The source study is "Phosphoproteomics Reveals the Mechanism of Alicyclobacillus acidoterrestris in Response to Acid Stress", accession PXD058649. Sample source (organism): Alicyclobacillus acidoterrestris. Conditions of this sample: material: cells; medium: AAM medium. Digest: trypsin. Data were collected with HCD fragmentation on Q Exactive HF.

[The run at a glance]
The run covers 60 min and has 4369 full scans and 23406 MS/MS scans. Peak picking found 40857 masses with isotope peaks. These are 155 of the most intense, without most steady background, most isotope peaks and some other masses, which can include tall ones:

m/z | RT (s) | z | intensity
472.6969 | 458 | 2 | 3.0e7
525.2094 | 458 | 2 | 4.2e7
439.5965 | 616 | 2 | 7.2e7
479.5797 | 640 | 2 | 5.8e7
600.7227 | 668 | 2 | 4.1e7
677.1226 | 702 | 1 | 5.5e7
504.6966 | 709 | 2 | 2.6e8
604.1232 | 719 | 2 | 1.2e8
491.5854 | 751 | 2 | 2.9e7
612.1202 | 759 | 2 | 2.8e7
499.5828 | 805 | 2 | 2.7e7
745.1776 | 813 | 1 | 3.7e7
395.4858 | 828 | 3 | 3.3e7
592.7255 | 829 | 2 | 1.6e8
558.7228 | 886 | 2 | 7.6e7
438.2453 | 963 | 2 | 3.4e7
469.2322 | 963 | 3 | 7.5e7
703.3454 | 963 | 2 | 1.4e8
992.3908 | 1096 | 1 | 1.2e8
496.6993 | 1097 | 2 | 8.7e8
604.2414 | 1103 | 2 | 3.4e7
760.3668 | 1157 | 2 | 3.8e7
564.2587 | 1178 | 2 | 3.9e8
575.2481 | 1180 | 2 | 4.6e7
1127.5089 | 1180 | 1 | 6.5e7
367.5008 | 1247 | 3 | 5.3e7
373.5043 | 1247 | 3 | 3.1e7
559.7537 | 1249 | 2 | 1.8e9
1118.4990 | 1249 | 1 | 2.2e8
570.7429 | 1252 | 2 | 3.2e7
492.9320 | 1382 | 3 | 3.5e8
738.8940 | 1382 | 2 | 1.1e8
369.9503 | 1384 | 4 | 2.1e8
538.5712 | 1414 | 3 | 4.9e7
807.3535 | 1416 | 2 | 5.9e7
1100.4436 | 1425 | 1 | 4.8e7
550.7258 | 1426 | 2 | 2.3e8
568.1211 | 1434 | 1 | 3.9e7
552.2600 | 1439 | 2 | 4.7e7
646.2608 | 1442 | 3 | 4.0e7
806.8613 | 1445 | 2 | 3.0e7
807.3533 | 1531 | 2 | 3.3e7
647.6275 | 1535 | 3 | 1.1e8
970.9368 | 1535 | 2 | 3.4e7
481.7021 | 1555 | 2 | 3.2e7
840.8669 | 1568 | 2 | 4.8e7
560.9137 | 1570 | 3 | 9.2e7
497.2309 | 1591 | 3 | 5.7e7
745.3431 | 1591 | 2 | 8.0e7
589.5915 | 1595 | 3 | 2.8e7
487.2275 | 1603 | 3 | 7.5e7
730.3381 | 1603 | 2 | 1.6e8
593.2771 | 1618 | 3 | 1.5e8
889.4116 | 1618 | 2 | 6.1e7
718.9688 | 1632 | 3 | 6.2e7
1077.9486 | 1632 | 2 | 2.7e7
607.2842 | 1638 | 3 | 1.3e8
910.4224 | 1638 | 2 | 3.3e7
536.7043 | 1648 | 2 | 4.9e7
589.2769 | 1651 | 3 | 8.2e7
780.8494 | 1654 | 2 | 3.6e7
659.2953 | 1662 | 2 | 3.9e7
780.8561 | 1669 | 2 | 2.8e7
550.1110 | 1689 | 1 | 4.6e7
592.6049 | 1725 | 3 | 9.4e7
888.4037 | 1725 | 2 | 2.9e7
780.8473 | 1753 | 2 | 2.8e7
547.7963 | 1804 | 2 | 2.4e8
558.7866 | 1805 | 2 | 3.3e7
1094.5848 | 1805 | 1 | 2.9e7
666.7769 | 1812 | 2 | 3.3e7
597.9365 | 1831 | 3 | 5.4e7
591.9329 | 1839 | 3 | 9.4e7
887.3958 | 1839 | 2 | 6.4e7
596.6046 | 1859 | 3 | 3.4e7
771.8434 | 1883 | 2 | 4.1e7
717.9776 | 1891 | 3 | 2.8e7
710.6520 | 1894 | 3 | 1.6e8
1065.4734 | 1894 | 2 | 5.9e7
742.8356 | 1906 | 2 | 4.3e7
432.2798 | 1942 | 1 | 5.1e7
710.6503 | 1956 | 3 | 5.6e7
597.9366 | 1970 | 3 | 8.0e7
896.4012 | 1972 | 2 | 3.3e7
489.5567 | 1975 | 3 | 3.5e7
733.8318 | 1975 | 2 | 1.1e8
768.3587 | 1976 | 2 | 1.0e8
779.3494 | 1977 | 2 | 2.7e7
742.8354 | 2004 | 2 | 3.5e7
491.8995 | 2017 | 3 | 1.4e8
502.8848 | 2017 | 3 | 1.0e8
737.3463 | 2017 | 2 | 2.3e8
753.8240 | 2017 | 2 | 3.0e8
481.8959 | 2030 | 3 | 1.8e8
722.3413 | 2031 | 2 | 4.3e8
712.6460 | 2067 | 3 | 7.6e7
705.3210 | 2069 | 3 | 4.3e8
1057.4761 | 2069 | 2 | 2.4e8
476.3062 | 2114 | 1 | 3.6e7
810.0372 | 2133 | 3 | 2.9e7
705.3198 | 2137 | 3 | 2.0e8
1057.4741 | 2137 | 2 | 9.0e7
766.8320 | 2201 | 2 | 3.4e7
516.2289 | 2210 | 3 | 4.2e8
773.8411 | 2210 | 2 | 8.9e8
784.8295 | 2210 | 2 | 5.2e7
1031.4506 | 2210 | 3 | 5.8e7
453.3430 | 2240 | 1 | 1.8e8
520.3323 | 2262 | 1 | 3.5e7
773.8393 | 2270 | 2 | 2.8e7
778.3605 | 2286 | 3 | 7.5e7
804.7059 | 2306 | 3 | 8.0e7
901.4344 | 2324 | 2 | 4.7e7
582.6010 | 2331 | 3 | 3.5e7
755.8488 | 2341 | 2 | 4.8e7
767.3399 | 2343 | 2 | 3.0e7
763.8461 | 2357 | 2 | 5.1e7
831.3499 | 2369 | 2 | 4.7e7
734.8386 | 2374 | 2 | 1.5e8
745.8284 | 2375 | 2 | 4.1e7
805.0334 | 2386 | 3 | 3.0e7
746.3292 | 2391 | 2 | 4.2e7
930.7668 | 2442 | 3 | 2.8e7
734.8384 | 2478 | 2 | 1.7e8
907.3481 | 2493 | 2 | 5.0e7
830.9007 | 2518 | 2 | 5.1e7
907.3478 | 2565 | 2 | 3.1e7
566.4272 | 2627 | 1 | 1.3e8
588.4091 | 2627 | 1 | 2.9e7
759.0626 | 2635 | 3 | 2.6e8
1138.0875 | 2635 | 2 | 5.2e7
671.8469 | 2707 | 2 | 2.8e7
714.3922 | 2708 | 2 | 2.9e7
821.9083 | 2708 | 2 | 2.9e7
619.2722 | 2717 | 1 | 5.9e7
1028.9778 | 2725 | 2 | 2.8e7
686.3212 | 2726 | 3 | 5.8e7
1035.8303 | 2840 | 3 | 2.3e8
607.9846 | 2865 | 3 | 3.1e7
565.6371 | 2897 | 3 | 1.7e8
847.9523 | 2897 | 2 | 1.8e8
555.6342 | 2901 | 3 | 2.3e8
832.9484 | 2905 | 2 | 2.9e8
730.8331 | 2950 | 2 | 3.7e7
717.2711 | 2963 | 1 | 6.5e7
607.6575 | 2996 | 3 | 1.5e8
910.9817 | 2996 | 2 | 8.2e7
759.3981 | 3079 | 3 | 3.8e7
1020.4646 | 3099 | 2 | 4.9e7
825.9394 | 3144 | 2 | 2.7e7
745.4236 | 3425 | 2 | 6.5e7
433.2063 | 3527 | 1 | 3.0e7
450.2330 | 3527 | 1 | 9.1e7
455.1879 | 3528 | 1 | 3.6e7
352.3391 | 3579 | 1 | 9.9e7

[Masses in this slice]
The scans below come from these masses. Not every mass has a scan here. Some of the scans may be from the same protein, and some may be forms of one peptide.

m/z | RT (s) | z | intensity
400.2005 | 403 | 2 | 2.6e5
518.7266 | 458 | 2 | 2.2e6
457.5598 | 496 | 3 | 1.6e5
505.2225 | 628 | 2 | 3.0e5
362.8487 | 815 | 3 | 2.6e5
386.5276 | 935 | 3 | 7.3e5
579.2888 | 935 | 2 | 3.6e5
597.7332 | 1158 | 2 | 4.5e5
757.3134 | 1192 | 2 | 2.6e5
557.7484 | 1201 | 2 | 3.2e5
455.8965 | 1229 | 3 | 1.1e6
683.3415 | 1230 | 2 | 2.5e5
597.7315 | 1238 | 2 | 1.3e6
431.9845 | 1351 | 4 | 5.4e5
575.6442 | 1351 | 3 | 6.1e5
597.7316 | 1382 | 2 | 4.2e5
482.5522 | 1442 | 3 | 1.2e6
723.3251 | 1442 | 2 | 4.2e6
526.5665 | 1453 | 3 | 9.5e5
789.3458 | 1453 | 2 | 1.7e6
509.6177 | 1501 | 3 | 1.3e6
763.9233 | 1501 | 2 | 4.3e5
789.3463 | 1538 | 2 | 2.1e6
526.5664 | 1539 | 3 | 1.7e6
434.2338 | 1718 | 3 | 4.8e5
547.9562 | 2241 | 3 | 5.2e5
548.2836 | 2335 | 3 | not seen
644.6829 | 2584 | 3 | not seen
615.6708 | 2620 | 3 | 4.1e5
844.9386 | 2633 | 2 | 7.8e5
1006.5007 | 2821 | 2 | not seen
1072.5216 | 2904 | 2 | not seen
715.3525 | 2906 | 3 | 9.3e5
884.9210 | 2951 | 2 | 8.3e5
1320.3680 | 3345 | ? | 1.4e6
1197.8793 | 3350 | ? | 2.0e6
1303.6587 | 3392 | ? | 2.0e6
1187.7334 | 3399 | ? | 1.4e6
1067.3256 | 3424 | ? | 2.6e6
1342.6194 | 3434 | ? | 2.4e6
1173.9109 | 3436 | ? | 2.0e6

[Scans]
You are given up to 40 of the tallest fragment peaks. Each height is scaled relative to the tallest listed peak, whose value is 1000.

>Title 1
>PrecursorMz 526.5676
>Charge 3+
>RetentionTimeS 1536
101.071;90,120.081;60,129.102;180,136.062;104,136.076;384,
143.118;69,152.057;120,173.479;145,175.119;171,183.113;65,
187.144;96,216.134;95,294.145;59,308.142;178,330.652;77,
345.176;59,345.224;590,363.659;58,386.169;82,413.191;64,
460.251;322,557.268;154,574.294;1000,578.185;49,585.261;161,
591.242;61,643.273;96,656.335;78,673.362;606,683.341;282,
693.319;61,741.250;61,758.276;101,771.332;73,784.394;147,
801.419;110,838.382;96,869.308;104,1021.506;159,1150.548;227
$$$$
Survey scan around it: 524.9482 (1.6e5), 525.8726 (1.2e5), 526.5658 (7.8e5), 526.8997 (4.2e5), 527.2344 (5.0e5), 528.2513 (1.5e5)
Peak identities:
imm Q	101.071
imm Y	136.076
y1+	175.119
y3+	345.224
VNDG internal	386.169
y4+	460.251
y5-NH3+	557.268
y5+	574.294
y6-NH3+	656.335
y6+	673.362
y7-NH3+	784.394
y7+	801.419
y9+	1021.506
y10+	1150.548
Suggested sequence: MS[+79.9663]KEGYQVNDGIR as its M+1 isotope
Conf.: 99%
Source protein: Translation initiation factor IF-3 (infC, A0A9E6ZS41)

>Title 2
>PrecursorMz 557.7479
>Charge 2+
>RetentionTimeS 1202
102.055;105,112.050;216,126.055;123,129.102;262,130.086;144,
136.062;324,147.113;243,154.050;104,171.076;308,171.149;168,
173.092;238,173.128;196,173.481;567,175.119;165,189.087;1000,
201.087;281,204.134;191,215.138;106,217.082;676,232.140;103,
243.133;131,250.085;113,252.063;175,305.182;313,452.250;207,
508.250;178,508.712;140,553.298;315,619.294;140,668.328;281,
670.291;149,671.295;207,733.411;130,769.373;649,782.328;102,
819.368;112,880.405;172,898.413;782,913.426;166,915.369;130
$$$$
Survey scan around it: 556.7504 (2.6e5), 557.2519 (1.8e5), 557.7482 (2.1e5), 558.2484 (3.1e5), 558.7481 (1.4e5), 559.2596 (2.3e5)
Peak identities:
imm E	102.055
y1-H2O+	129.102
y1-NH3+	130.086
y1+	147.113
a2+	189.087
y2+	204.134
b2+	217.082
y3+	305.182
y4+	452.250
y5+	553.298
y6+	668.328
y7+	769.373
y8-H2O+	880.405
y8+	898.413
Suggested sequence: SEETDTFTGK
Conf.: 99%
Source protein: Decarboxylating 6-phosphogluconate dehydrogenase (gnd, T0CYB3)

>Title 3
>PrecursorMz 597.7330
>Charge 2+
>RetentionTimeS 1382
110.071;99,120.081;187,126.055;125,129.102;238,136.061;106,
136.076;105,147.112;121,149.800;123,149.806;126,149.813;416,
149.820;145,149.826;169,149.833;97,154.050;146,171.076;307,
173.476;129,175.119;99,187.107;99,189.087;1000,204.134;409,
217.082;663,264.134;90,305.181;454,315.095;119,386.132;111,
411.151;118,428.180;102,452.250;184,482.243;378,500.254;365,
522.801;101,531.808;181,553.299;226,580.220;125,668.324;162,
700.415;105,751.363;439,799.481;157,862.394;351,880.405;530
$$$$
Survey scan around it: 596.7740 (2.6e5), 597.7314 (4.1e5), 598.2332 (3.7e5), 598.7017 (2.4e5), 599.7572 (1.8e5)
Against scan 2, this peptide measures about 79.97 Da heavier. Recurring here: that scan's b2+, y1+, y2+, y3+, y4+, y5+ and y6+.
Peak identities:
imm F	120.081
y1-H2O+	129.102
y1+	147.112
y2-NH3+	187.107
a2+	189.087
y2+	204.134
b2+	217.082
y3+	305.181
y4+	452.250
y5+	553.299
y6+	668.324
y7-H3PO4+	751.363
y8-H3PO4+	880.405
Suggested sequence: SEET[+79.9663]DTFTGK
Conf.: 99%
Source protein: Decarboxylating 6-phosphogluconate dehydrogenase (gnd, T0CYB3)

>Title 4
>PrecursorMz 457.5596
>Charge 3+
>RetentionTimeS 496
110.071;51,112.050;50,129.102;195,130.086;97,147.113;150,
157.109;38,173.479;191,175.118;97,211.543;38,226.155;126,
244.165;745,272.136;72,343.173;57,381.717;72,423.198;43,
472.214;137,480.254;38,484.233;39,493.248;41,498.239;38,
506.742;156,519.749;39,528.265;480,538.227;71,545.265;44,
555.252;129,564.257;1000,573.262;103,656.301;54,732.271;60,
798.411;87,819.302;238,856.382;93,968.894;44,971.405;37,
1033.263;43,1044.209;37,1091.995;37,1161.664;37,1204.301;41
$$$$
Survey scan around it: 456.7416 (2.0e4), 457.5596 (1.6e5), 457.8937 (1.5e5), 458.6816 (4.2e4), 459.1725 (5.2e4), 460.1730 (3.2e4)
Peak identities:
y1-H2O+	129.102
y1-NH3+	130.086
y1+	147.113
y2-H2O+	226.155
y2+	244.165
DR internal	272.136
b3+	343.173
b4+	472.214
b9++	506.742
a5+	545.265
b5-H2O+	555.252
b10++	564.257
b5+	573.262
y7+	798.411
b8+	856.382
Suggested sequence: RGEETPADRDPK
Conf.: 99%
Source protein: AIPR family protein (K1I37_00380, T0D786)

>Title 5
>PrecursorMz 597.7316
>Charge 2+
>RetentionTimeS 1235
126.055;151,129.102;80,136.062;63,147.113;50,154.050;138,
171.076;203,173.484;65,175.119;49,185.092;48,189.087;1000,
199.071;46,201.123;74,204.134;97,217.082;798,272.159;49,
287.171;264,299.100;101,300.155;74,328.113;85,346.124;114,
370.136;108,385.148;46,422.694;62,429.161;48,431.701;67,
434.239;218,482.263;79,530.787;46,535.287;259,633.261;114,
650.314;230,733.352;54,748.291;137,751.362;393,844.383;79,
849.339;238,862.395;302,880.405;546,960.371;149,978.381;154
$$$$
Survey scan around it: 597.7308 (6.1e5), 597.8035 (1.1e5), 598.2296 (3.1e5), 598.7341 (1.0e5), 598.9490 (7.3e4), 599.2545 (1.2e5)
Same precursor as scan 3, but 2 min earlier. A modification may sit on another residue here, which would move the fragments between the two sites. The peaks in common include scan 3's b2+, y1+ and y2+.
Peak identities:
y1-H2O+	129.102
y1+	147.113
a2+	189.087
b2-H2O+	199.071
y2+	204.134
b2+	217.082
y3-H3PO4+	287.171
b3-H2O+	328.113
b3+	346.124
y3+	385.148
b4-H2O+	429.161
y4-H3PO4+	434.239
y5-H3PO4+	535.287
y5+	633.261
y6-H3PO4+	650.314
y6+	748.291
y7-H3PO4+	751.362
y7+	849.339
y8-H3PO4+	880.405
y8-H2O+	960.371
y8+	978.381
Suggested sequence: SEETDTFT[+79.9663]GK
Conf.: 99%
Source protein: Decarboxylating 6-phosphogluconate dehydrogenase (gnd, T0CYB3)

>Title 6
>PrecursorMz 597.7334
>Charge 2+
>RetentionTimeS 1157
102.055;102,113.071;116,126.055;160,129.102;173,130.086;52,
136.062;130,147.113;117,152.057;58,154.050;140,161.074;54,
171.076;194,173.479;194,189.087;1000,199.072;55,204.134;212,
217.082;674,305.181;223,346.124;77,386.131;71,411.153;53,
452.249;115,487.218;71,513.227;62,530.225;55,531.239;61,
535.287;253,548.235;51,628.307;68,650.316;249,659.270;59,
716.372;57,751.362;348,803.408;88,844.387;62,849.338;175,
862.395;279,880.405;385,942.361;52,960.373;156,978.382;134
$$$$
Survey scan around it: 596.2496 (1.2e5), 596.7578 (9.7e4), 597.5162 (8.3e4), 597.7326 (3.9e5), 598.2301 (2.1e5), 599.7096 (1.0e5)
Same precursor as scan 3, but 4 min earlier. A modification may sit on another residue here, which would move the fragments between the two sites. Shared peaks include scan 3's b2+, y1+, y2+, y3+ and y4+.
Peak identities:
imm E	102.055
y1-H2O+	129.102
y1-NH3+	130.086
y1+	147.113
a2+	189.087
b2-H2O+	199.072
y2+	204.134
b2+	217.082
y3+	305.181
b3+	346.124
y4+	452.249
y5-H3PO4+	535.287
y6-H3PO4+	650.316
y7-H3PO4+	751.362
y7+	849.338
y8-H3PO4+	880.405
y8-H2O+	960.373
y8+	978.382
Suggested sequence: SEETDT[+79.9663]FTGK
Conf.: 98%
Source protein: Decarboxylating 6-phosphogluconate dehydrogenase (gnd, T0CYB3)

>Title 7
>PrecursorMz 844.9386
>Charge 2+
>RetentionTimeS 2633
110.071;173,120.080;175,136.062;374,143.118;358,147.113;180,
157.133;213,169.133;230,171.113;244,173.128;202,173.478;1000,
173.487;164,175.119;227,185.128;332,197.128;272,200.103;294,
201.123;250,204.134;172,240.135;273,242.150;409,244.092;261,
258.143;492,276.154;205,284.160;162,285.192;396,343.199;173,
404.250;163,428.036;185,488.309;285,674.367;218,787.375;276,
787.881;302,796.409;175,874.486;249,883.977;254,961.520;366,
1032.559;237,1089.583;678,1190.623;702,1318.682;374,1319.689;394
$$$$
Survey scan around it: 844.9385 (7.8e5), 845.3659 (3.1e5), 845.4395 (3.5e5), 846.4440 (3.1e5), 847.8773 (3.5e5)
Peak identities:
y1+	147.113
a2+	157.133
SI-CO internal	173.128
b2+	185.128
SI internal	201.123
b3+	242.150
GEG internal	244.092
y2-H2O+	258.143
y2+	276.154
y4+	488.309
y6+	674.367
y8+	874.486
y9+	961.520
y10+	1032.559
y11+	1089.583
y12+	1190.623
y14+	1318.682
y14+ isotope	1319.689
Suggested sequence: LAGEGATGASSIADLVEK
Conf.: 99%
Source protein: Decarboxylating 6-phosphogluconate dehydrogenase (gnd, T0CYB3)

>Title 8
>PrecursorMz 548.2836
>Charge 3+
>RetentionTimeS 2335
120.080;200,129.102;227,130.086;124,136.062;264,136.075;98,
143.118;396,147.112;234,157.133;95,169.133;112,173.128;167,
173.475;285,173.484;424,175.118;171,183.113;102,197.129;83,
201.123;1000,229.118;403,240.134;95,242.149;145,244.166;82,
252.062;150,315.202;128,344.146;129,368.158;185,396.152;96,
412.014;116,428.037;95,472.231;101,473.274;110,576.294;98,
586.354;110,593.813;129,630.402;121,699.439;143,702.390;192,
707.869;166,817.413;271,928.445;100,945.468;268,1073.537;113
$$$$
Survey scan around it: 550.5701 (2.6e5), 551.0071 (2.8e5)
Peak identities:
y1-H2O+	129.102
y1-NH3+	130.086
y1+	147.112
a2+	201.123
b2+	229.118
LQ internal	242.149
b3+	344.146
y10++	593.813
y6+	702.390
y12++	707.869
y7+	817.413
y8-NH3+	928.445
y8+	945.468
y9+	1073.537
Suggested sequence: DLDLLQQN[+0.9840]GNDRLK
Conf.: 99%
Source protein: AIPR family protein (K1I37_00380, T0D786)

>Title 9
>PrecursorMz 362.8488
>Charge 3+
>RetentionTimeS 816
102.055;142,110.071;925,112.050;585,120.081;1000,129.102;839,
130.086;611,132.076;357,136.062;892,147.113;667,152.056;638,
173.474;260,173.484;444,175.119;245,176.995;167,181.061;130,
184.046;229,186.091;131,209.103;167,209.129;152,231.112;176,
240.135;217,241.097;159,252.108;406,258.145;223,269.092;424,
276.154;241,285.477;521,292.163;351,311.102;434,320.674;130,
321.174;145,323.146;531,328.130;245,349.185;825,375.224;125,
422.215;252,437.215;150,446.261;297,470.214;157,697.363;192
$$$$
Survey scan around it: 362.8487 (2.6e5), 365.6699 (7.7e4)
Peak identities:
imm E	102.055
imm H	110.071
imm F	120.081
y1-H2O+	129.102
y1-NH3+	130.086
y1+	147.113
GGH internal	252.108
y2-H2O+	258.145
y2+	276.154
y5++	292.163
y6++	320.674
GGHA internal	323.146
y7++	349.185
y3+	375.224
HAVE internal	437.215
y4+	446.261
y7+	697.363
Suggested sequence: NQFGGHAVEK
Conf.: 99%
Source protein: Decarboxylating 6-phosphogluconate dehydrogenase (gnd, T0CYB3)

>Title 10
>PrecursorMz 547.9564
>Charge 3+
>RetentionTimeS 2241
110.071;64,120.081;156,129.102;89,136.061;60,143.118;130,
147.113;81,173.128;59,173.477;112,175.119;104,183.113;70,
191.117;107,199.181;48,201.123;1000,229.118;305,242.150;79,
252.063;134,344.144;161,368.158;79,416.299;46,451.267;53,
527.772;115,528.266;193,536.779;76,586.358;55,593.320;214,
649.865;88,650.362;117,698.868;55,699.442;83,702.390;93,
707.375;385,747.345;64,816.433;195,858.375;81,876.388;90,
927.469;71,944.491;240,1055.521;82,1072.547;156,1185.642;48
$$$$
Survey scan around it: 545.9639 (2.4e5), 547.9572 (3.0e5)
Against scan 8, this peptide measures about 0.98 Da lighter. The peaks in common include that scan's b2+, b3+, y1+ and y6+. Shifted by that mass, divided by the ion's charge: scan 8's y7+ to 816.433, y8+ to 944.491, y9+ to 1072.547, y10++ to 593.320, y12++ to 707.375.
Peak identities:
y1-H2O+	129.102
y1+	147.113
a2+	201.123
b2+	229.118
LQ internal	242.150
b3+	344.144
y3+	416.299
y9-H2O++	527.772
y9-NH3++	528.266
y9++	536.779
y10++	593.320
y11++	649.865
y11++ isotope	650.362
y12-NH3++	698.868
y6+	702.390
y12++	707.375
y7+	816.433
y8-NH3+	927.469
y8+	944.491
y9-NH3+	1055.521
y9+	1072.547
y10+	1185.642
Suggested sequence: DLDLLQQNGNDRLK
Conf.: 99%
Source protein: AIPR family protein (K1I37_00380, T0D786)

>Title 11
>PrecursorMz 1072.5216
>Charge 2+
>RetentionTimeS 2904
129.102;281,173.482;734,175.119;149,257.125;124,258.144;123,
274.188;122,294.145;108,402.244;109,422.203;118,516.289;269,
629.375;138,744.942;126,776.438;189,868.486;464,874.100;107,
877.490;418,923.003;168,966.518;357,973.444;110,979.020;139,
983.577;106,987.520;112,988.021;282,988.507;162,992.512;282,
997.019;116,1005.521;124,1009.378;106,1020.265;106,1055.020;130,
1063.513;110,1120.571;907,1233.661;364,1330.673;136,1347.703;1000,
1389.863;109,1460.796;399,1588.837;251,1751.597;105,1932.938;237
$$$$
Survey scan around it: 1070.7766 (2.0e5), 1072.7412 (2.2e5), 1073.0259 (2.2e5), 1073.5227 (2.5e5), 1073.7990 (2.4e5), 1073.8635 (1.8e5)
Peak identities:
y1+	175.119
QQ internal	257.125
y2+	274.188
y3+	402.244
y4+	516.289
y5+	629.375
y6+	776.438
y7+	877.490
y15++	923.003
y8+	992.512
precursor-NH3++	1063.513
y9+	1120.571
y10+	1233.661
y11-NH3+	1330.673
y11+	1347.703
y12+	1460.796
y13+	1588.837
Suggested sequence: MS[+79.9663]KQQINIQDTFLNQVR as its M+1 isotope
Conf.: 99%
Source protein: RNA-binding protein Hfq (hfq, T0CKM3)

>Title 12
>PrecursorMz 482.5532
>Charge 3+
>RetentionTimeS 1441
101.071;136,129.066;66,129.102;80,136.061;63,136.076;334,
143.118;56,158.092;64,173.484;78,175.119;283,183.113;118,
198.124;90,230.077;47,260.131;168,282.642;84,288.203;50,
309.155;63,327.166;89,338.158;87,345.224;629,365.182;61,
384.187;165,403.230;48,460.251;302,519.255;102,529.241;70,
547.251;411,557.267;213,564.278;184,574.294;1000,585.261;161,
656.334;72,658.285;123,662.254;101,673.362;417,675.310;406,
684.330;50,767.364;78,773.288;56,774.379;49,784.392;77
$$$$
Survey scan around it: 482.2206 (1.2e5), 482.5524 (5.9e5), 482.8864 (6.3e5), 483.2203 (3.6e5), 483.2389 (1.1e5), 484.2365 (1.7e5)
Peak identities:
imm Q	101.071
imm Y	136.076
y1-NH3+	158.092
y1+	175.119
b2-H3PO4+	198.124
ND internal	230.077
y2+	288.203
b3-H3PO4+	327.166
b6-H3PO4++	338.158
y3+	345.224
b4-H3PO4+	384.187
y4+	460.251
b5-H3PO4+	547.251
y5-NH3+	557.267
y5+	574.294
y6-NH3+	656.334
y6+	673.362
b6-H3PO4+	675.310
b6+	773.288
b7-H3PO4+	774.379
y7-NH3+	784.392
Suggested sequence: S[+79.9663]KEGYQVNDGIR
Conf.: 99%
Source protein: Translation initiation factor IF-3 (infC, A0A9E6ZS41)

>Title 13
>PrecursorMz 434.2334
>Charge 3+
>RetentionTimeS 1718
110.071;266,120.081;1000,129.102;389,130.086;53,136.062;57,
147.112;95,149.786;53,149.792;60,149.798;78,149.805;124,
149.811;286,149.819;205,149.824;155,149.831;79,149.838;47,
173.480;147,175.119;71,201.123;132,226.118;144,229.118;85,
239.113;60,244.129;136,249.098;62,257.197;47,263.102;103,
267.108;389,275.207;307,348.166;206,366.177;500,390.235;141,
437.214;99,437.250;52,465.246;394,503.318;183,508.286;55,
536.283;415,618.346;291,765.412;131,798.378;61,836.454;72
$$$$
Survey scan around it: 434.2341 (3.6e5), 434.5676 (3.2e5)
Peak identities:
imm H	110.071
imm F	120.081
y1-H2O+	129.102
y1-NH3+	130.086
y1+	147.112
EV-CO internal	201.123
EV internal	229.118
a2+	239.113
DK internal	244.129
b2-H2O+	249.098
y2-H2O+	257.197
FD internal	263.102
b2+	267.108
y2+	275.207
b3-H2O+	348.166
b3+	366.177
y3+	390.235
a4+	437.250
b4+	465.246
y4+	503.318
a5+	508.286
b5+	536.283
y5+	618.346
y6+	765.412
b7+	798.378
y7+	836.454
Suggested sequence: HEVVAFDLDKK
Conf.: 99%
Source protein: Decarboxylating 6-phosphogluconate dehydrogenase (gnd, T0CYB3)

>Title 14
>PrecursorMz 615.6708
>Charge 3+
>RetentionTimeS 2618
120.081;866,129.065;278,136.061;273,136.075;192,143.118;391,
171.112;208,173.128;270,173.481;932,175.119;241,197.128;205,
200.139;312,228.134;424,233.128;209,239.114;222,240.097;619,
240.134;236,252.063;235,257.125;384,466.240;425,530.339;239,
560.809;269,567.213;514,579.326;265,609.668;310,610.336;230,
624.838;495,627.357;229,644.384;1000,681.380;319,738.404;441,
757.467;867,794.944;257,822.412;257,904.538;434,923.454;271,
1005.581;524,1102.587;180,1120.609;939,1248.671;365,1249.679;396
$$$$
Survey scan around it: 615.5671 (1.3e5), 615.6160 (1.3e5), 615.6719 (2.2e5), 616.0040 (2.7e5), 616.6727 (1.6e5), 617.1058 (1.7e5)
Peak identities:
imm F	120.081
IN-CO internal	200.139
IN internal	228.134
b2-H2O+	239.114
b2-NH3+	240.097
b2+	257.125
b4-H2O+	466.240
y4+	530.339
y9++	560.809
b5-H2O+	579.326
precursor-H2O+++	609.668
y10++	624.838
y5-NH3+	627.357
y5+	644.384
y11++	681.380
y12++	738.404
y6+	757.467
y13++	794.944
b7-H2O+	822.412
y7+	904.538
b8-H2O+	923.454
y8+	1005.581
y9+	1120.609
y10+	1248.671
y10+ isotope	1249.679
Suggested sequence: QQINIQDTFLNQVRK
Conf.: 99%
Source protein: RNA-binding protein Hfq (hfq, T0CKM3)

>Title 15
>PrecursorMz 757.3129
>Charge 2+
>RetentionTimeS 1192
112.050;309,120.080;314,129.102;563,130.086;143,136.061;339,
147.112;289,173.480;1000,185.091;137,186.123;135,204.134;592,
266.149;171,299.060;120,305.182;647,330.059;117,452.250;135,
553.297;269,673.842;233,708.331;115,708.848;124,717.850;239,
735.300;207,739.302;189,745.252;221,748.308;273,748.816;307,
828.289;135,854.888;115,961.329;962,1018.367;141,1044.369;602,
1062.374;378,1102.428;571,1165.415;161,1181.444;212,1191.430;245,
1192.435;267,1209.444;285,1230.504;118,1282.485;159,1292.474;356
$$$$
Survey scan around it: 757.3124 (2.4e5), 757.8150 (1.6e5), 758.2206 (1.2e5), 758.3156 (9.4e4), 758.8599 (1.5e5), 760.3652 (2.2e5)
Relative to scan 6, the neutral mass is about 319.16 Da heavier. Shared peaks include that scan's y1+, y2+, y3+ and y4+.
Peak identities:
imm F	120.080
y1-H2O+	129.102
y1-NH3+	130.086
y1+	147.112
y2-H2O+	186.123
y2+	204.134
y3+	305.182
y4+	452.250
y5+	553.297
precursor-H3PO4++	708.331
b5+	745.252
precursor-H2O++	748.308
precursor-H2O++ isotope	748.816
b6-H2O+	828.289
b7+	961.329
b8-H2O+	1044.369
b8+	1062.374
a9+	1181.444
b9-H2O+	1191.430
b9-H2O+ isotope	1192.435
b9+	1209.444
b10-H2O+	1292.474
Suggested sequence: Y[+79.9663]RSEETDTFTGK
Conf.: 95%
Source protein: Decarboxylating 6-phosphogluconate dehydrogenase (gnd, T0CYB3)

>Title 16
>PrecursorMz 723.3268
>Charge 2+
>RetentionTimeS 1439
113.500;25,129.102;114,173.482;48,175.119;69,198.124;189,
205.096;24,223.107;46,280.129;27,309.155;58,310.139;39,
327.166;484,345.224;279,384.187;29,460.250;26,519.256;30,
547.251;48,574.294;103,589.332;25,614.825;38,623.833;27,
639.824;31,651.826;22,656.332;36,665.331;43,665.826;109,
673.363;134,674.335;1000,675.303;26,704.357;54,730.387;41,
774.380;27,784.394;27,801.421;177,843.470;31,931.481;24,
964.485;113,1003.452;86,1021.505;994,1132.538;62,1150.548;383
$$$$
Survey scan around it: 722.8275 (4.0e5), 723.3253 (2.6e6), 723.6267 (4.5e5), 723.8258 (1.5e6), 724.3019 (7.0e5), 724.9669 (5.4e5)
Same neutral mass as scan 12, at another charge and at about the same time. The peaks in common include that scan's y1+, y3+, y4+, y5+ and y6+.
Peak identities:
y1+	175.119
b2-H3PO4+	198.124
b3-H3PO4+	327.166
y3+	345.224
b4-H3PO4+	384.187
y4+	460.250
b5-H3PO4+	547.251
y5+	574.294
y11++	639.824
y6-NH3+	656.332
y6+	673.363
precursor-H3PO4++	674.335
b6-H3PO4+	675.303
b7-H3PO4+	774.380
y7-NH3+	784.394
y7+	801.421
y8+	964.485
b9-H3PO4+	1003.452
y9+	1021.505
y10-H2O+	1132.538
y10+	1150.548
Suggested sequence: S[+79.9663]KEGYQVNDGIR
Conf.: 99%
Source protein: Translation initiation factor IF-3 (infC, A0A9E6ZS41)

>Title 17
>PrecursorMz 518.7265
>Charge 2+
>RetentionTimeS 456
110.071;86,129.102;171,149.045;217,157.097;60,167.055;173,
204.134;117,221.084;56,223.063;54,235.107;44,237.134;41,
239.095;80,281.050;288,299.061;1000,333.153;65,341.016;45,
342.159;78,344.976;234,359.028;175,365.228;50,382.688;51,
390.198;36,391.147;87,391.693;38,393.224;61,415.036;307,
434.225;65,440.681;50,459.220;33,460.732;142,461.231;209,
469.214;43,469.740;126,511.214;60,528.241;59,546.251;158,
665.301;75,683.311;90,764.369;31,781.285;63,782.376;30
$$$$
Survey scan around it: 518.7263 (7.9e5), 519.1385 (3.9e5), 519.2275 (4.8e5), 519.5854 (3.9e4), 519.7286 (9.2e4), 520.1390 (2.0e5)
Peak identities:
imm H	110.071
a2+	129.102
b2+	157.097
y2+	204.134
y7-H3PO4++	342.159
a4+	365.228
y4+	390.198
y7++	391.147
y8-H3PO4++	391.693
b4+	393.224
y8++	440.681
y5-H3PO4+	459.220
precursor-H3PO4++	469.740
y6-H3PO4+	546.251
y7-H3PO4+	683.311
y7+	781.285
y8-H3PO4+	782.376
Suggested sequence: GVVHSS[+79.9663]GEGK
Conf.: 65%
Alternatives: GVVHS[+79.9663]SGEGK (30%)
Source protein: Decarboxylating 6-phosphogluconate dehydrogenase (gnd, T0CYB3)

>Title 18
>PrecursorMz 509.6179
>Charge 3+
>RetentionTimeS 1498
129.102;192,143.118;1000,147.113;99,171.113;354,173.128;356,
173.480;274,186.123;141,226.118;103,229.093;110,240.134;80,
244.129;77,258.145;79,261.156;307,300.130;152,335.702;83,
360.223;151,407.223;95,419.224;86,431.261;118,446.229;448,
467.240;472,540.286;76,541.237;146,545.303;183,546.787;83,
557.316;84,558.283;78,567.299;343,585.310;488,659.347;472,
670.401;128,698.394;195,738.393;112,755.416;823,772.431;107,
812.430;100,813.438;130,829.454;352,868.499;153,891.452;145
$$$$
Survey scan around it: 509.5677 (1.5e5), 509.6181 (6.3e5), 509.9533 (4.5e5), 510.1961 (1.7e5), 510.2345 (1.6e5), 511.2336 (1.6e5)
Peak identities:
y1-H2O+	129.102
LG-CO internal	143.118
y1+	147.113
LG internal	171.113
a2+	186.123
NN internal	229.093
SLG-H2O internal	240.134
y2-NH3+	244.129
SLG internal	258.145
y2+	261.156
NNA internal	300.130
y3+	360.223
y4+	431.261
b10-NH3++	540.286
y5+	545.303
a5+	557.316
b5-H2O+	567.299
b5+	585.310
y6+	659.347
a6+	670.401
b6+	698.394
b7-NH3+	738.393
b7+	755.416
y7+	772.431
y8-NH3+	812.430
y8+	829.454
b8+	868.499
Suggested sequence: NVRQSLGLNNAVNK
Conf.: 99%
Source protein: AIPR family protein (K1I37_00380, T0D786)

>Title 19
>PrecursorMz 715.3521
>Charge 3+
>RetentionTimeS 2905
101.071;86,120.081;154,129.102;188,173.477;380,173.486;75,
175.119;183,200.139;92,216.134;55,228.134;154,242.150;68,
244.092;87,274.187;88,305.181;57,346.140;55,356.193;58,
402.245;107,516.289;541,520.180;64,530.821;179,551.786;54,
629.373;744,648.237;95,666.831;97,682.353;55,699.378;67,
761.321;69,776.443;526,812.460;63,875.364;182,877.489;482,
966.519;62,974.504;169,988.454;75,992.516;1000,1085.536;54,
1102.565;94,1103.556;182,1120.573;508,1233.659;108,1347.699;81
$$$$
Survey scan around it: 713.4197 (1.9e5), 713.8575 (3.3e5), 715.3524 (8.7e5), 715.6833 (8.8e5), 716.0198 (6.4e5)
Peak identities:
imm Q	101.071
imm F	120.081
y1+	175.119
IN-CO internal	200.139
IN internal	228.134
QI internal	242.150
QD internal	244.092
y2+	274.187
QIN internal	356.193
y3+	402.245
y4+	516.289
y9-H2O++	551.786
y5+	629.373
precursor-H3PO4+++	682.353
y6+	776.443
y7+	877.489
y8-H2O+	974.504
y8+	992.516
y9-H2O+	1102.565
y9-NH3+	1103.556
y9+	1120.573
y10+	1233.659
y11+	1347.699
Suggested sequence: MS[+79.9663]KQQINIQDTFLNQVR as its M+1 isotope
Conf.: 98%
Source protein: RNA-binding protein Hfq (hfq, T0CKM3)

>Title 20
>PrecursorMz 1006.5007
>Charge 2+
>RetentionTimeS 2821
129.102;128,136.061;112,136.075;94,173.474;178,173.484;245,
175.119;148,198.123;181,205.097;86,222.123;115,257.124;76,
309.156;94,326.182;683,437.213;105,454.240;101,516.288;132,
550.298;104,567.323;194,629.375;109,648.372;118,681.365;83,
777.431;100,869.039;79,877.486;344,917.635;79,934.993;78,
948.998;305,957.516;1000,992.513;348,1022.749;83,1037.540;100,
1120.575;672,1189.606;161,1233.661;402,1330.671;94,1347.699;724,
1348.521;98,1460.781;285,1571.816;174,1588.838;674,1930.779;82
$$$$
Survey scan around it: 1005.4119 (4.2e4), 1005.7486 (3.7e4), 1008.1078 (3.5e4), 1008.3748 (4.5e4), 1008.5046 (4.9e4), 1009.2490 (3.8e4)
Peak identities:
y1+	175.119
b2-H3PO4+	198.123
QQ internal	257.124
b3-H3PO4+	326.182
b4-H3PO4+	454.240
y4+	516.288
b5-H3PO4+	567.323
y5+	629.375
b6-H3PO4+	681.365
y7+	877.486
precursor-H3PO4++	957.516
y8+	992.513
b9-H3PO4+	1037.540
y9+	1120.575
y10+	1233.661
y11-NH3+	1330.671
y11+	1347.699
y12+	1460.781
y13-NH3+	1571.816
y13+	1588.838
Suggested sequence: S[+79.9663]KQQINIQDTFLNQVR
Conf.: 99%
Source protein: RNA-binding protein Hfq (hfq, T0CKM3)

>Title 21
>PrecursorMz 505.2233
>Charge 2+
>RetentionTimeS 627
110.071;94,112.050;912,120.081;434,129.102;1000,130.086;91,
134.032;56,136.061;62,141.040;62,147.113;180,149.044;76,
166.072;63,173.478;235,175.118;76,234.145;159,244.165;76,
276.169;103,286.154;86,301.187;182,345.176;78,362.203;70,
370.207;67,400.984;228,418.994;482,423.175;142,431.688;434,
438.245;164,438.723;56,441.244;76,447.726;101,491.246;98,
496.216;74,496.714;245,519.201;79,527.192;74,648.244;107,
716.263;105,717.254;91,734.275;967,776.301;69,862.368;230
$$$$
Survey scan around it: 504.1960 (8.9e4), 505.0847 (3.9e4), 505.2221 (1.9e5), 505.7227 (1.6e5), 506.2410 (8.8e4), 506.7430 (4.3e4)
Peak identities:
imm F	120.081
y1-H2O+	129.102
y1-NH3+	130.086
y1+	147.113
y2+	234.145
b2+	276.169
y3-NH3+	345.176
y3+	362.203
y6-NH3++	423.175
y6++	431.688
y4+	491.246
precursor-H2O++	496.216
precursor-NH3++	496.714
b3+	519.201
b4+	648.244
y5-H2O+	716.263
y5-NH3+	717.254
y5+	734.275
b5+	776.301
y6+	862.368
Suggested sequence: FKY[+79.9663]EQSK
Conf.: 99%
Source protein: Translation initiation factor IF-3 (infC, A0A9E6ZS41)

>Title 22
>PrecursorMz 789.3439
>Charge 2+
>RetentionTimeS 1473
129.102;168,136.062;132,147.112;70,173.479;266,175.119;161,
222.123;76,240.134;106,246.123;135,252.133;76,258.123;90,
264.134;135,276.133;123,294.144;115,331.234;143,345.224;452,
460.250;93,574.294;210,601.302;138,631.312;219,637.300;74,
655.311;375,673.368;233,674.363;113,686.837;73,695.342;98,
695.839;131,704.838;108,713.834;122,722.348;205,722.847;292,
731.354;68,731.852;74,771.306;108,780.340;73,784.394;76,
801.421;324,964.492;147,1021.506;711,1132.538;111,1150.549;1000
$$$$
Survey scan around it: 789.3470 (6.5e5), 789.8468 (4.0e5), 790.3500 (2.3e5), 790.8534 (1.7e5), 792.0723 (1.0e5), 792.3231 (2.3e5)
Peak identities:
y1+	175.119
y3+	345.224
y4+	460.250
y5+	574.294
y11-NH3++	631.312
y6+	673.368
precursor-NH3++	780.340
y7-NH3+	784.394
y7+	801.421
y8+	964.492
y9+	1021.506
y10-H2O+	1132.538
y10+	1150.549
Suggested sequence: MS[+79.9663]KEGYQVNDGIR as its M+1 isotope
Conf.: 99%
Source protein: Translation initiation factor IF-3 (infC, A0A9E6ZS41)

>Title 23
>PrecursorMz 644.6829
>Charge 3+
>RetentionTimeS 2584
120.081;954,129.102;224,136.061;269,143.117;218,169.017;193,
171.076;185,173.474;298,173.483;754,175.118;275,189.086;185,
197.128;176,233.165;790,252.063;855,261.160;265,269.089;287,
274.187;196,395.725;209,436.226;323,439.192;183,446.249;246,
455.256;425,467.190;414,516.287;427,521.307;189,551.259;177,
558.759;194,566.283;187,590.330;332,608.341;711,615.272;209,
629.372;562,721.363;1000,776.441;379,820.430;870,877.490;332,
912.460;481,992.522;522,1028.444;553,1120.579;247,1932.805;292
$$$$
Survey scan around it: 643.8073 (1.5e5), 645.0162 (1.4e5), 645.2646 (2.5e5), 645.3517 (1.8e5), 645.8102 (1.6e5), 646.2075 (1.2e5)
Relative to scan 20, this peptide measures about 79.96 Da lighter. Shared peaks include that scan's y1+, y4+, y5+, y7+, y8+ and y9+.
Peak identities:
imm F	120.081
y1+	175.118
y2+	274.187
y4+	516.287
y5+	629.372
y6+	776.441
y7+	877.490
y8+	992.522
y9+	1120.579
Suggested sequence: SKQQINIQDTFLNQVR
Conf.: 99%
Source protein: RNA-binding protein Hfq (hfq, T0CKM3)

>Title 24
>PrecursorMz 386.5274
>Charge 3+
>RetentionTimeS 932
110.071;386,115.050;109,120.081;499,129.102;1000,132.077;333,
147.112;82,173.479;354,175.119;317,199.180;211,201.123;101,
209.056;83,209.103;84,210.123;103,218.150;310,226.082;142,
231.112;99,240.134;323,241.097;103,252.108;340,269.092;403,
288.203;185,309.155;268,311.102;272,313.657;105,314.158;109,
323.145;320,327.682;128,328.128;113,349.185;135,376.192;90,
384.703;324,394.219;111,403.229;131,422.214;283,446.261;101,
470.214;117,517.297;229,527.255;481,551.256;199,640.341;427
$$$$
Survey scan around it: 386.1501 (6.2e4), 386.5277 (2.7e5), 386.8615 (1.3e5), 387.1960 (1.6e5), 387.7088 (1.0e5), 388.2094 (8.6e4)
Against scan 9, the neutral mass is about 71.04 Da heavier. Shifted by that mass, divided by the ion's charge: scan 9's y1+ to 218.150 (y2+ here), y3+ to 446.261 (y4+ here), y4+ to 517.297 (y5+ here), y5++ to 327.682 (y6++ here), y7++ to 384.703 (y8++ here).
Peak identities:
imm H	110.071
imm F	120.081
y2-NH3+	201.123
y2+	218.150
b2-NH3+	226.082
GGH internal	252.108
GGHA internal	323.145
y6++	327.682
y8-NH3++	376.192
y8++	384.703
y4+	446.261
y5+	517.297
Suggested sequence: NQFGGHAVEKA
Conf.: 99%
Source protein: Decarboxylating 6-phosphogluconate dehydrogenase (gnd, T0CYB3)

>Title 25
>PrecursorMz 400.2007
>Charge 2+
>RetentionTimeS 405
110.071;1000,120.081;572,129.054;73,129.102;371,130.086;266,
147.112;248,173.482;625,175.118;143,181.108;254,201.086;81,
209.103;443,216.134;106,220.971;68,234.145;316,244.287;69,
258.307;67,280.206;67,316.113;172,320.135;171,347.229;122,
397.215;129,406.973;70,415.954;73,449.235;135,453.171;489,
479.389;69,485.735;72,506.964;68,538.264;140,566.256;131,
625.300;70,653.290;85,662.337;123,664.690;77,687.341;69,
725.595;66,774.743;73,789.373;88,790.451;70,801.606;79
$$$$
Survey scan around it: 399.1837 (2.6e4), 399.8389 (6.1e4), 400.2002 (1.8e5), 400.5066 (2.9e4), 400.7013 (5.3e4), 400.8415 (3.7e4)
Peak identities:
imm H	110.071
y1-H2O+	129.102
y1-NH3+	130.086
y1+	147.112
a2+	181.108
AE internal	201.086
b2+	209.103
y2-H2O+	216.134
y2+	234.145
AED internal	316.113
b3-H2O+	320.135
y3+	347.229
b4+	453.171
a5+	538.264
b5+	566.256
b6+	653.290
y6+	662.337
Suggested sequence: HAEDLSK
Conf.: 98%
Source protein: Decarboxylating 6-phosphogluconate dehydrogenase (gnd, T0CYB3)

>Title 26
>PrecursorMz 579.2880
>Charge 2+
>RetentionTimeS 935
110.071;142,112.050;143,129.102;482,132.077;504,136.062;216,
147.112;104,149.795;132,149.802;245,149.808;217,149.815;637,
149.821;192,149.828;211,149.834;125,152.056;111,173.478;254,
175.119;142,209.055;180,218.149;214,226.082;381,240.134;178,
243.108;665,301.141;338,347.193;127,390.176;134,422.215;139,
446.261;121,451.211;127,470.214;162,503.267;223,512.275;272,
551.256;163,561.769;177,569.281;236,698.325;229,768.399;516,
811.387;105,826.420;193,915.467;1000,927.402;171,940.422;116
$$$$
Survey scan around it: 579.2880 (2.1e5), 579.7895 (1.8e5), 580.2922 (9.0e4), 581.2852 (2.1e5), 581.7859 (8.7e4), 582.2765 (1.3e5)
Relative to scan 9, the neutral mass is about 71.04 Da heavier. Moved by the same mass: scan 9's y1+ to 218.149 (y2+ here), y2+ to 347.193 (y3+ here), y3+ to 446.261 (y4+ here), y7+ to 768.399 (y8+ here).
Peak identities:
imm H	110.071
y2+	218.149
b2-NH3+	226.082
b2+	243.108
y3+	347.193
b3+	390.176
y4+	446.261
y8+	768.399
b8+	811.387
y9+	915.467
b9+	940.422
Suggested sequence: NQFGGHAVEKA
Conf.: 99%
Source protein: Decarboxylating 6-phosphogluconate dehydrogenase (gnd, T0CYB3)

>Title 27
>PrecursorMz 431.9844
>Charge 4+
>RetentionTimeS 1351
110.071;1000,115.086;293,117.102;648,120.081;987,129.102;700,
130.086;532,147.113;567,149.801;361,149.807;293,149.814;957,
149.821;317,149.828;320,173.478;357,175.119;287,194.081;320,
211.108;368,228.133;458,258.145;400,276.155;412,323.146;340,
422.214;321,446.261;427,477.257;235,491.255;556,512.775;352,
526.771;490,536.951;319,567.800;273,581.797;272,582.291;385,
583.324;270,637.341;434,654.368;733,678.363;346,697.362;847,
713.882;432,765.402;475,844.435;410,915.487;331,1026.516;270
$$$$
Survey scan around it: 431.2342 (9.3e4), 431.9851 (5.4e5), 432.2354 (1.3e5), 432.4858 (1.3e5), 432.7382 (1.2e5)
Compared with scan 9, the neutral mass is about 638.38 Da heavier. The peaks in common include that scan's y1+, y2+, y4+ and y7+.
Peak identities:
imm H	110.071
imm F	120.081
y1-H2O+	129.102
y1-NH3+	130.086
y1+	147.113
b2-NH3+	211.108
b2+	228.133
y2-H2O+	258.145
y2+	276.155
GGHA internal	323.146
y4+	446.261
y5+	583.324
y12++	678.363
y7+	697.362
y13++	713.882
y8+	844.435
Suggested sequence: VQAALRNQFGGHAVEK
Conf.: 99%
Source protein: Decarboxylating 6-phosphogluconate dehydrogenase (gnd, T0CYB3)

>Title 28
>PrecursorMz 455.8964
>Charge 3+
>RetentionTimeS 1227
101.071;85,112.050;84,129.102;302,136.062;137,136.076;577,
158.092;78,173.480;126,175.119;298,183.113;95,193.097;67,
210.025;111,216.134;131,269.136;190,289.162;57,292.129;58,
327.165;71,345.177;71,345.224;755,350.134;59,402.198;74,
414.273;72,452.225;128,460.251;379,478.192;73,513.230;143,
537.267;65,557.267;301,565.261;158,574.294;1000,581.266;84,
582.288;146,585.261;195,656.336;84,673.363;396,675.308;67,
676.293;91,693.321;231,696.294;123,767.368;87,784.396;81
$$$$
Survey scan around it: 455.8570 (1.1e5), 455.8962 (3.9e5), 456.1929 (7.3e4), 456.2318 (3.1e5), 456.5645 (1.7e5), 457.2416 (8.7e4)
Relative to scan 12, the neutral mass is about 79.97 Da lighter. The peaks in common include that scan's y1+, y3+, y4+, y5+ and y6+. Shifted by that mass: that scan's b6+ to 693.321.
Peak identities:
imm Q	101.071
imm Y	136.076
y1-NH3+	158.092
y1+	175.119
b2+	216.134
YQ internal	292.129
b3-H2O+	327.165
b3+	345.177
y3+	345.224
EGY internal	350.134
b4+	402.198
y4+	460.251
EGYQ internal	478.192
a5+	537.267
y5-NH3+	557.267
b5+	565.261
y5+	574.294
y6-NH3+	656.336
y6+	673.363
b6-H2O+	675.308
b6-NH3+	676.293
b6+	693.321
y7-NH3+	784.396
Suggested sequence: SKEGYQVNDGIR
Conf.: 99%
Source protein: Translation initiation factor IF-3 (infC, A0A9E6ZS41)

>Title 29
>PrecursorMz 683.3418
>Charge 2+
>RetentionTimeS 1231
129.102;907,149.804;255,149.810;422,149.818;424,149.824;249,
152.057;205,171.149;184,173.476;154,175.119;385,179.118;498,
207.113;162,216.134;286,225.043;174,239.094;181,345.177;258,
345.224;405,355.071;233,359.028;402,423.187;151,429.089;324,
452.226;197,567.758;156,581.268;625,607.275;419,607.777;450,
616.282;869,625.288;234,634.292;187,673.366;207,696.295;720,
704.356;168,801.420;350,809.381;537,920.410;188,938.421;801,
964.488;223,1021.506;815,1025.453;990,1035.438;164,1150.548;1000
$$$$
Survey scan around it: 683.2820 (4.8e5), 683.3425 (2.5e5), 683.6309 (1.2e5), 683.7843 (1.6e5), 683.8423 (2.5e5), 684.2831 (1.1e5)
The same neutral mass as scan 28, at another charge and at about the same time. Shared peaks include scan 28's b2+, b3+, y1+, y3+ and y6+.
Peak identities:
y1+	175.119
b2+	216.134
b3+	345.177
y3+	345.224
y6+	673.366
y7+	801.420
y8+	964.488
y9+	1021.506
y10+	1150.548
Suggested sequence: SKEGYQVNDGIR
Conf.: 99%
Source protein: Translation initiation factor IF-3 (infC, A0A9E6ZS41)

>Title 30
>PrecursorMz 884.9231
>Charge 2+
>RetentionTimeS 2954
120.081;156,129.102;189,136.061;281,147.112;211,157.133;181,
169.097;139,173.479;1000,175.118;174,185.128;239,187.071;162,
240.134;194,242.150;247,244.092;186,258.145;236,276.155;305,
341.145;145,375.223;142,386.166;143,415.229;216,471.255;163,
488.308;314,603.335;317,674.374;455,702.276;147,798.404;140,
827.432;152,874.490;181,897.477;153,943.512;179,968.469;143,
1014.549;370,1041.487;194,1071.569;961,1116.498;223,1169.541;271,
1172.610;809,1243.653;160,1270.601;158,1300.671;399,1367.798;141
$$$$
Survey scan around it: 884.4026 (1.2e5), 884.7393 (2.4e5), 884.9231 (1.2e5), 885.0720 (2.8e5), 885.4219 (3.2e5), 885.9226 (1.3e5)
Against scan 7, the neutral mass is about 79.97 Da heavier. The peaks in common include that scan's b2+, b3+, y1+, y2+, y4+, y6+ and y8+. Shifted by that mass: that scan's y9+ to 1041.487, y11+ to 1169.541, y12+ to 1270.601.
Peak identities:
y1-H2O+	129.102
y1+	147.112
a2+	157.133
b2+	185.128
GE internal	187.071
b3+	242.150
GEG internal	244.092
y2-H2O+	258.145
y2+	276.155
y3+	375.223
y4+	488.308
y5+	603.335
y6+	674.374
y8+	874.490
y9-H3PO4+	943.512
y10-H3PO4+	1014.549
y9+	1041.487
y11-H3PO4+	1071.569
y11+	1169.541
y12-H3PO4+	1172.610
y13-H3PO4+	1243.653
y12+	1270.601
y14-H3PO4+	1300.671
Suggested sequence: LAGEGATGAS[+79.9663]SIADLVEK
Conf.: 95%
Source protein: Decarboxylating 6-phosphogluconate dehydrogenase (gnd, T0CYB3)

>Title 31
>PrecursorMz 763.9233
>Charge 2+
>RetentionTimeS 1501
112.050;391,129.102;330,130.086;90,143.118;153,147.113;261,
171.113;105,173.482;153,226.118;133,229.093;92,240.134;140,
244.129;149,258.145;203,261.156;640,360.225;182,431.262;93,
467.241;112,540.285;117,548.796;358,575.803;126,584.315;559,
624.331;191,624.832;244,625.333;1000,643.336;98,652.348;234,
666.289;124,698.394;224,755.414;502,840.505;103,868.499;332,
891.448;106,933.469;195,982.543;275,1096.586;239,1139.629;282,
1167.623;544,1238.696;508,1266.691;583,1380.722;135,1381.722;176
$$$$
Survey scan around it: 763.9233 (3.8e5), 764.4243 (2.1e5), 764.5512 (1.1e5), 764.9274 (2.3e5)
Same neutral mass as scan 18, in a different charge state and at about the same time. Shared peaks include that scan's b6+, b7+, b8+, y1+, y2+, y3+ and y4+.
Peak identities:
y1-H2O+	129.102
y1-NH3+	130.086
LG-CO internal	143.118
y1+	147.113
LG internal	171.113
NN internal	229.093
SLG-H2O internal	240.134
y2-NH3+	244.129
SLG internal	258.145
y2+	261.156
y3+	360.225
y4+	431.262
b10-NH3++	540.285
b10++	548.796
b11-NH3++	575.803
b11++	584.315
b12-NH3++	625.333
b6+	698.394
b7+	755.414
a8+	840.505
b8+	868.499
b9+	982.543
b10+	1096.586
a11+	1139.629
b11+	1167.623
a12+	1238.696
b12+	1266.691
b13+	1380.722
b13+ isotope	1381.722
Suggested sequence: NVRQSLGLNNAVNK
Conf.: 99%
Source protein: AIPR family protein (K1I37_00380, T0D786)

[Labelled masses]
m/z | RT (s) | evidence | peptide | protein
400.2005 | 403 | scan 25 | HAEDLSK | gnd
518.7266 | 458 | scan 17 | GVVHSS[+79.9663]GEGK (site uncertain) | gnd
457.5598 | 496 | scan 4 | RGEETPADRDPK | AIPR family protein (T0D786)
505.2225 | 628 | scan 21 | FKY[+79.9663]EQSK | infC
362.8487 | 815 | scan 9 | NQFGGHAVEK | gnd
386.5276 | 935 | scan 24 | NQFGGHAVEKA | gnd
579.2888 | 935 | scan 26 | NQFGGHAVEKA | gnd
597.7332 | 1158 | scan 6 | SEETDT[+79.9663]FTGK | gnd
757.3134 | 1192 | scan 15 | Y[+79.9663]RSEETDTFTGK | gnd
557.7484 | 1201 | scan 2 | SEETDTFTGK | gnd
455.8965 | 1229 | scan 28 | SKEGYQVNDGIR | infC
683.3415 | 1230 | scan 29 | SKEGYQVNDGIR | infC
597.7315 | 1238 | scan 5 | SEETDTFT[+79.9663]GK | gnd
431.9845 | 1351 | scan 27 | VQAALRNQFGGHAVEK | gnd
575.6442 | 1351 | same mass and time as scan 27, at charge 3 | VQAALRNQFGGHAVEK | gnd
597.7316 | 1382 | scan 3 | SEET[+79.9663]DTFTGK | gnd
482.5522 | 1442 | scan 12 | S[+79.9663]KEGYQVNDGIR | infC
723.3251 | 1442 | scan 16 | S[+79.9663]KEGYQVNDGIR | infC
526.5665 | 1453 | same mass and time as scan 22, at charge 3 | MS[+79.9663]KEGYQVNDGIR as its M+1 isotope | infC
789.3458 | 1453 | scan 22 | MS[+79.9663]KEGYQVNDGIR as its M+1 isotope | infC
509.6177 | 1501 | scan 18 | NVRQSLGLNNAVNK | AIPR family protein (T0D786)
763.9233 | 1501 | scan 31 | NVRQSLGLNNAVNK | AIPR family protein (T0D786)
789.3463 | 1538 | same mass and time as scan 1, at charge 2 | MS[+79.9663]KEGYQVNDGIR as its M+1 isotope | infC
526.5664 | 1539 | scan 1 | MS[+79.9663]KEGYQVNDGIR as its M+1 isotope | infC
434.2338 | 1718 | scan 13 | HEVVAFDLDKK | gnd
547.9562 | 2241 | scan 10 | DLDLLQQNGNDRLK | AIPR family protein (T0D786)
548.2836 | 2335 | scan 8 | DLDLLQQN[+0.9840]GNDRLK | AIPR family protein (T0D786)
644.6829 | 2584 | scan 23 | SKQQINIQDTFLNQVR | hfq
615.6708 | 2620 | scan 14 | QQINIQDTFLNQVRK | hfq
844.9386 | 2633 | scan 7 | LAGEGATGASSIADLVEK | gnd
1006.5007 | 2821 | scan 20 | S[+79.9663]KQQINIQDTFLNQVR | hfq
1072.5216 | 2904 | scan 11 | MS[+79.9663]KQQINIQDTFLNQVR as its M+1 isotope | hfq
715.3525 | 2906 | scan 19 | MS[+79.9663]KQQINIQDTFLNQVR as its M+1 isotope | hfq
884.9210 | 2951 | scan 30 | LAGEGATGAS[+79.9663]SIADLVEK | gnd
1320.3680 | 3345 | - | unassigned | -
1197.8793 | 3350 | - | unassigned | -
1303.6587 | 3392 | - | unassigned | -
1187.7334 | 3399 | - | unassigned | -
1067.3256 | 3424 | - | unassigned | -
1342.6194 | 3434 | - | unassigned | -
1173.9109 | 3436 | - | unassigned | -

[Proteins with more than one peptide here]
- Scans 1, 12, 16, 21, 22, 28 and 29: 3 peptides of Translation initiation factor IF-3 (infC, A0A9E6ZS41). These scans cover residues 1-13 and 66-72 of its 173 residues.
- Scans 2, 3, 5, 6, 7, 9, 13, 15, 17, 24, 25, 26, 27 and 30: 9 peptides of Decarboxylating 6-phosphogluconate dehydrogenase (gnd, T0CYB3). These scans cover residues 24-34, 39-56, 104-110, 237-246 and 270-298 of its 298 residues.
- Scans 4, 8, 10, 18 and 31: 3 peptides of AIPR family protein (K1I37_00380, T0D786). These scans cover residues 96-109, 232-245 and 370-381 of its 585 residues.
- Scans 11, 14, 19, 20 and 23: 3 peptides of RNA-binding protein Hfq (hfq, T0CKM3). These scans cover residues 1-18 of its 85 residues.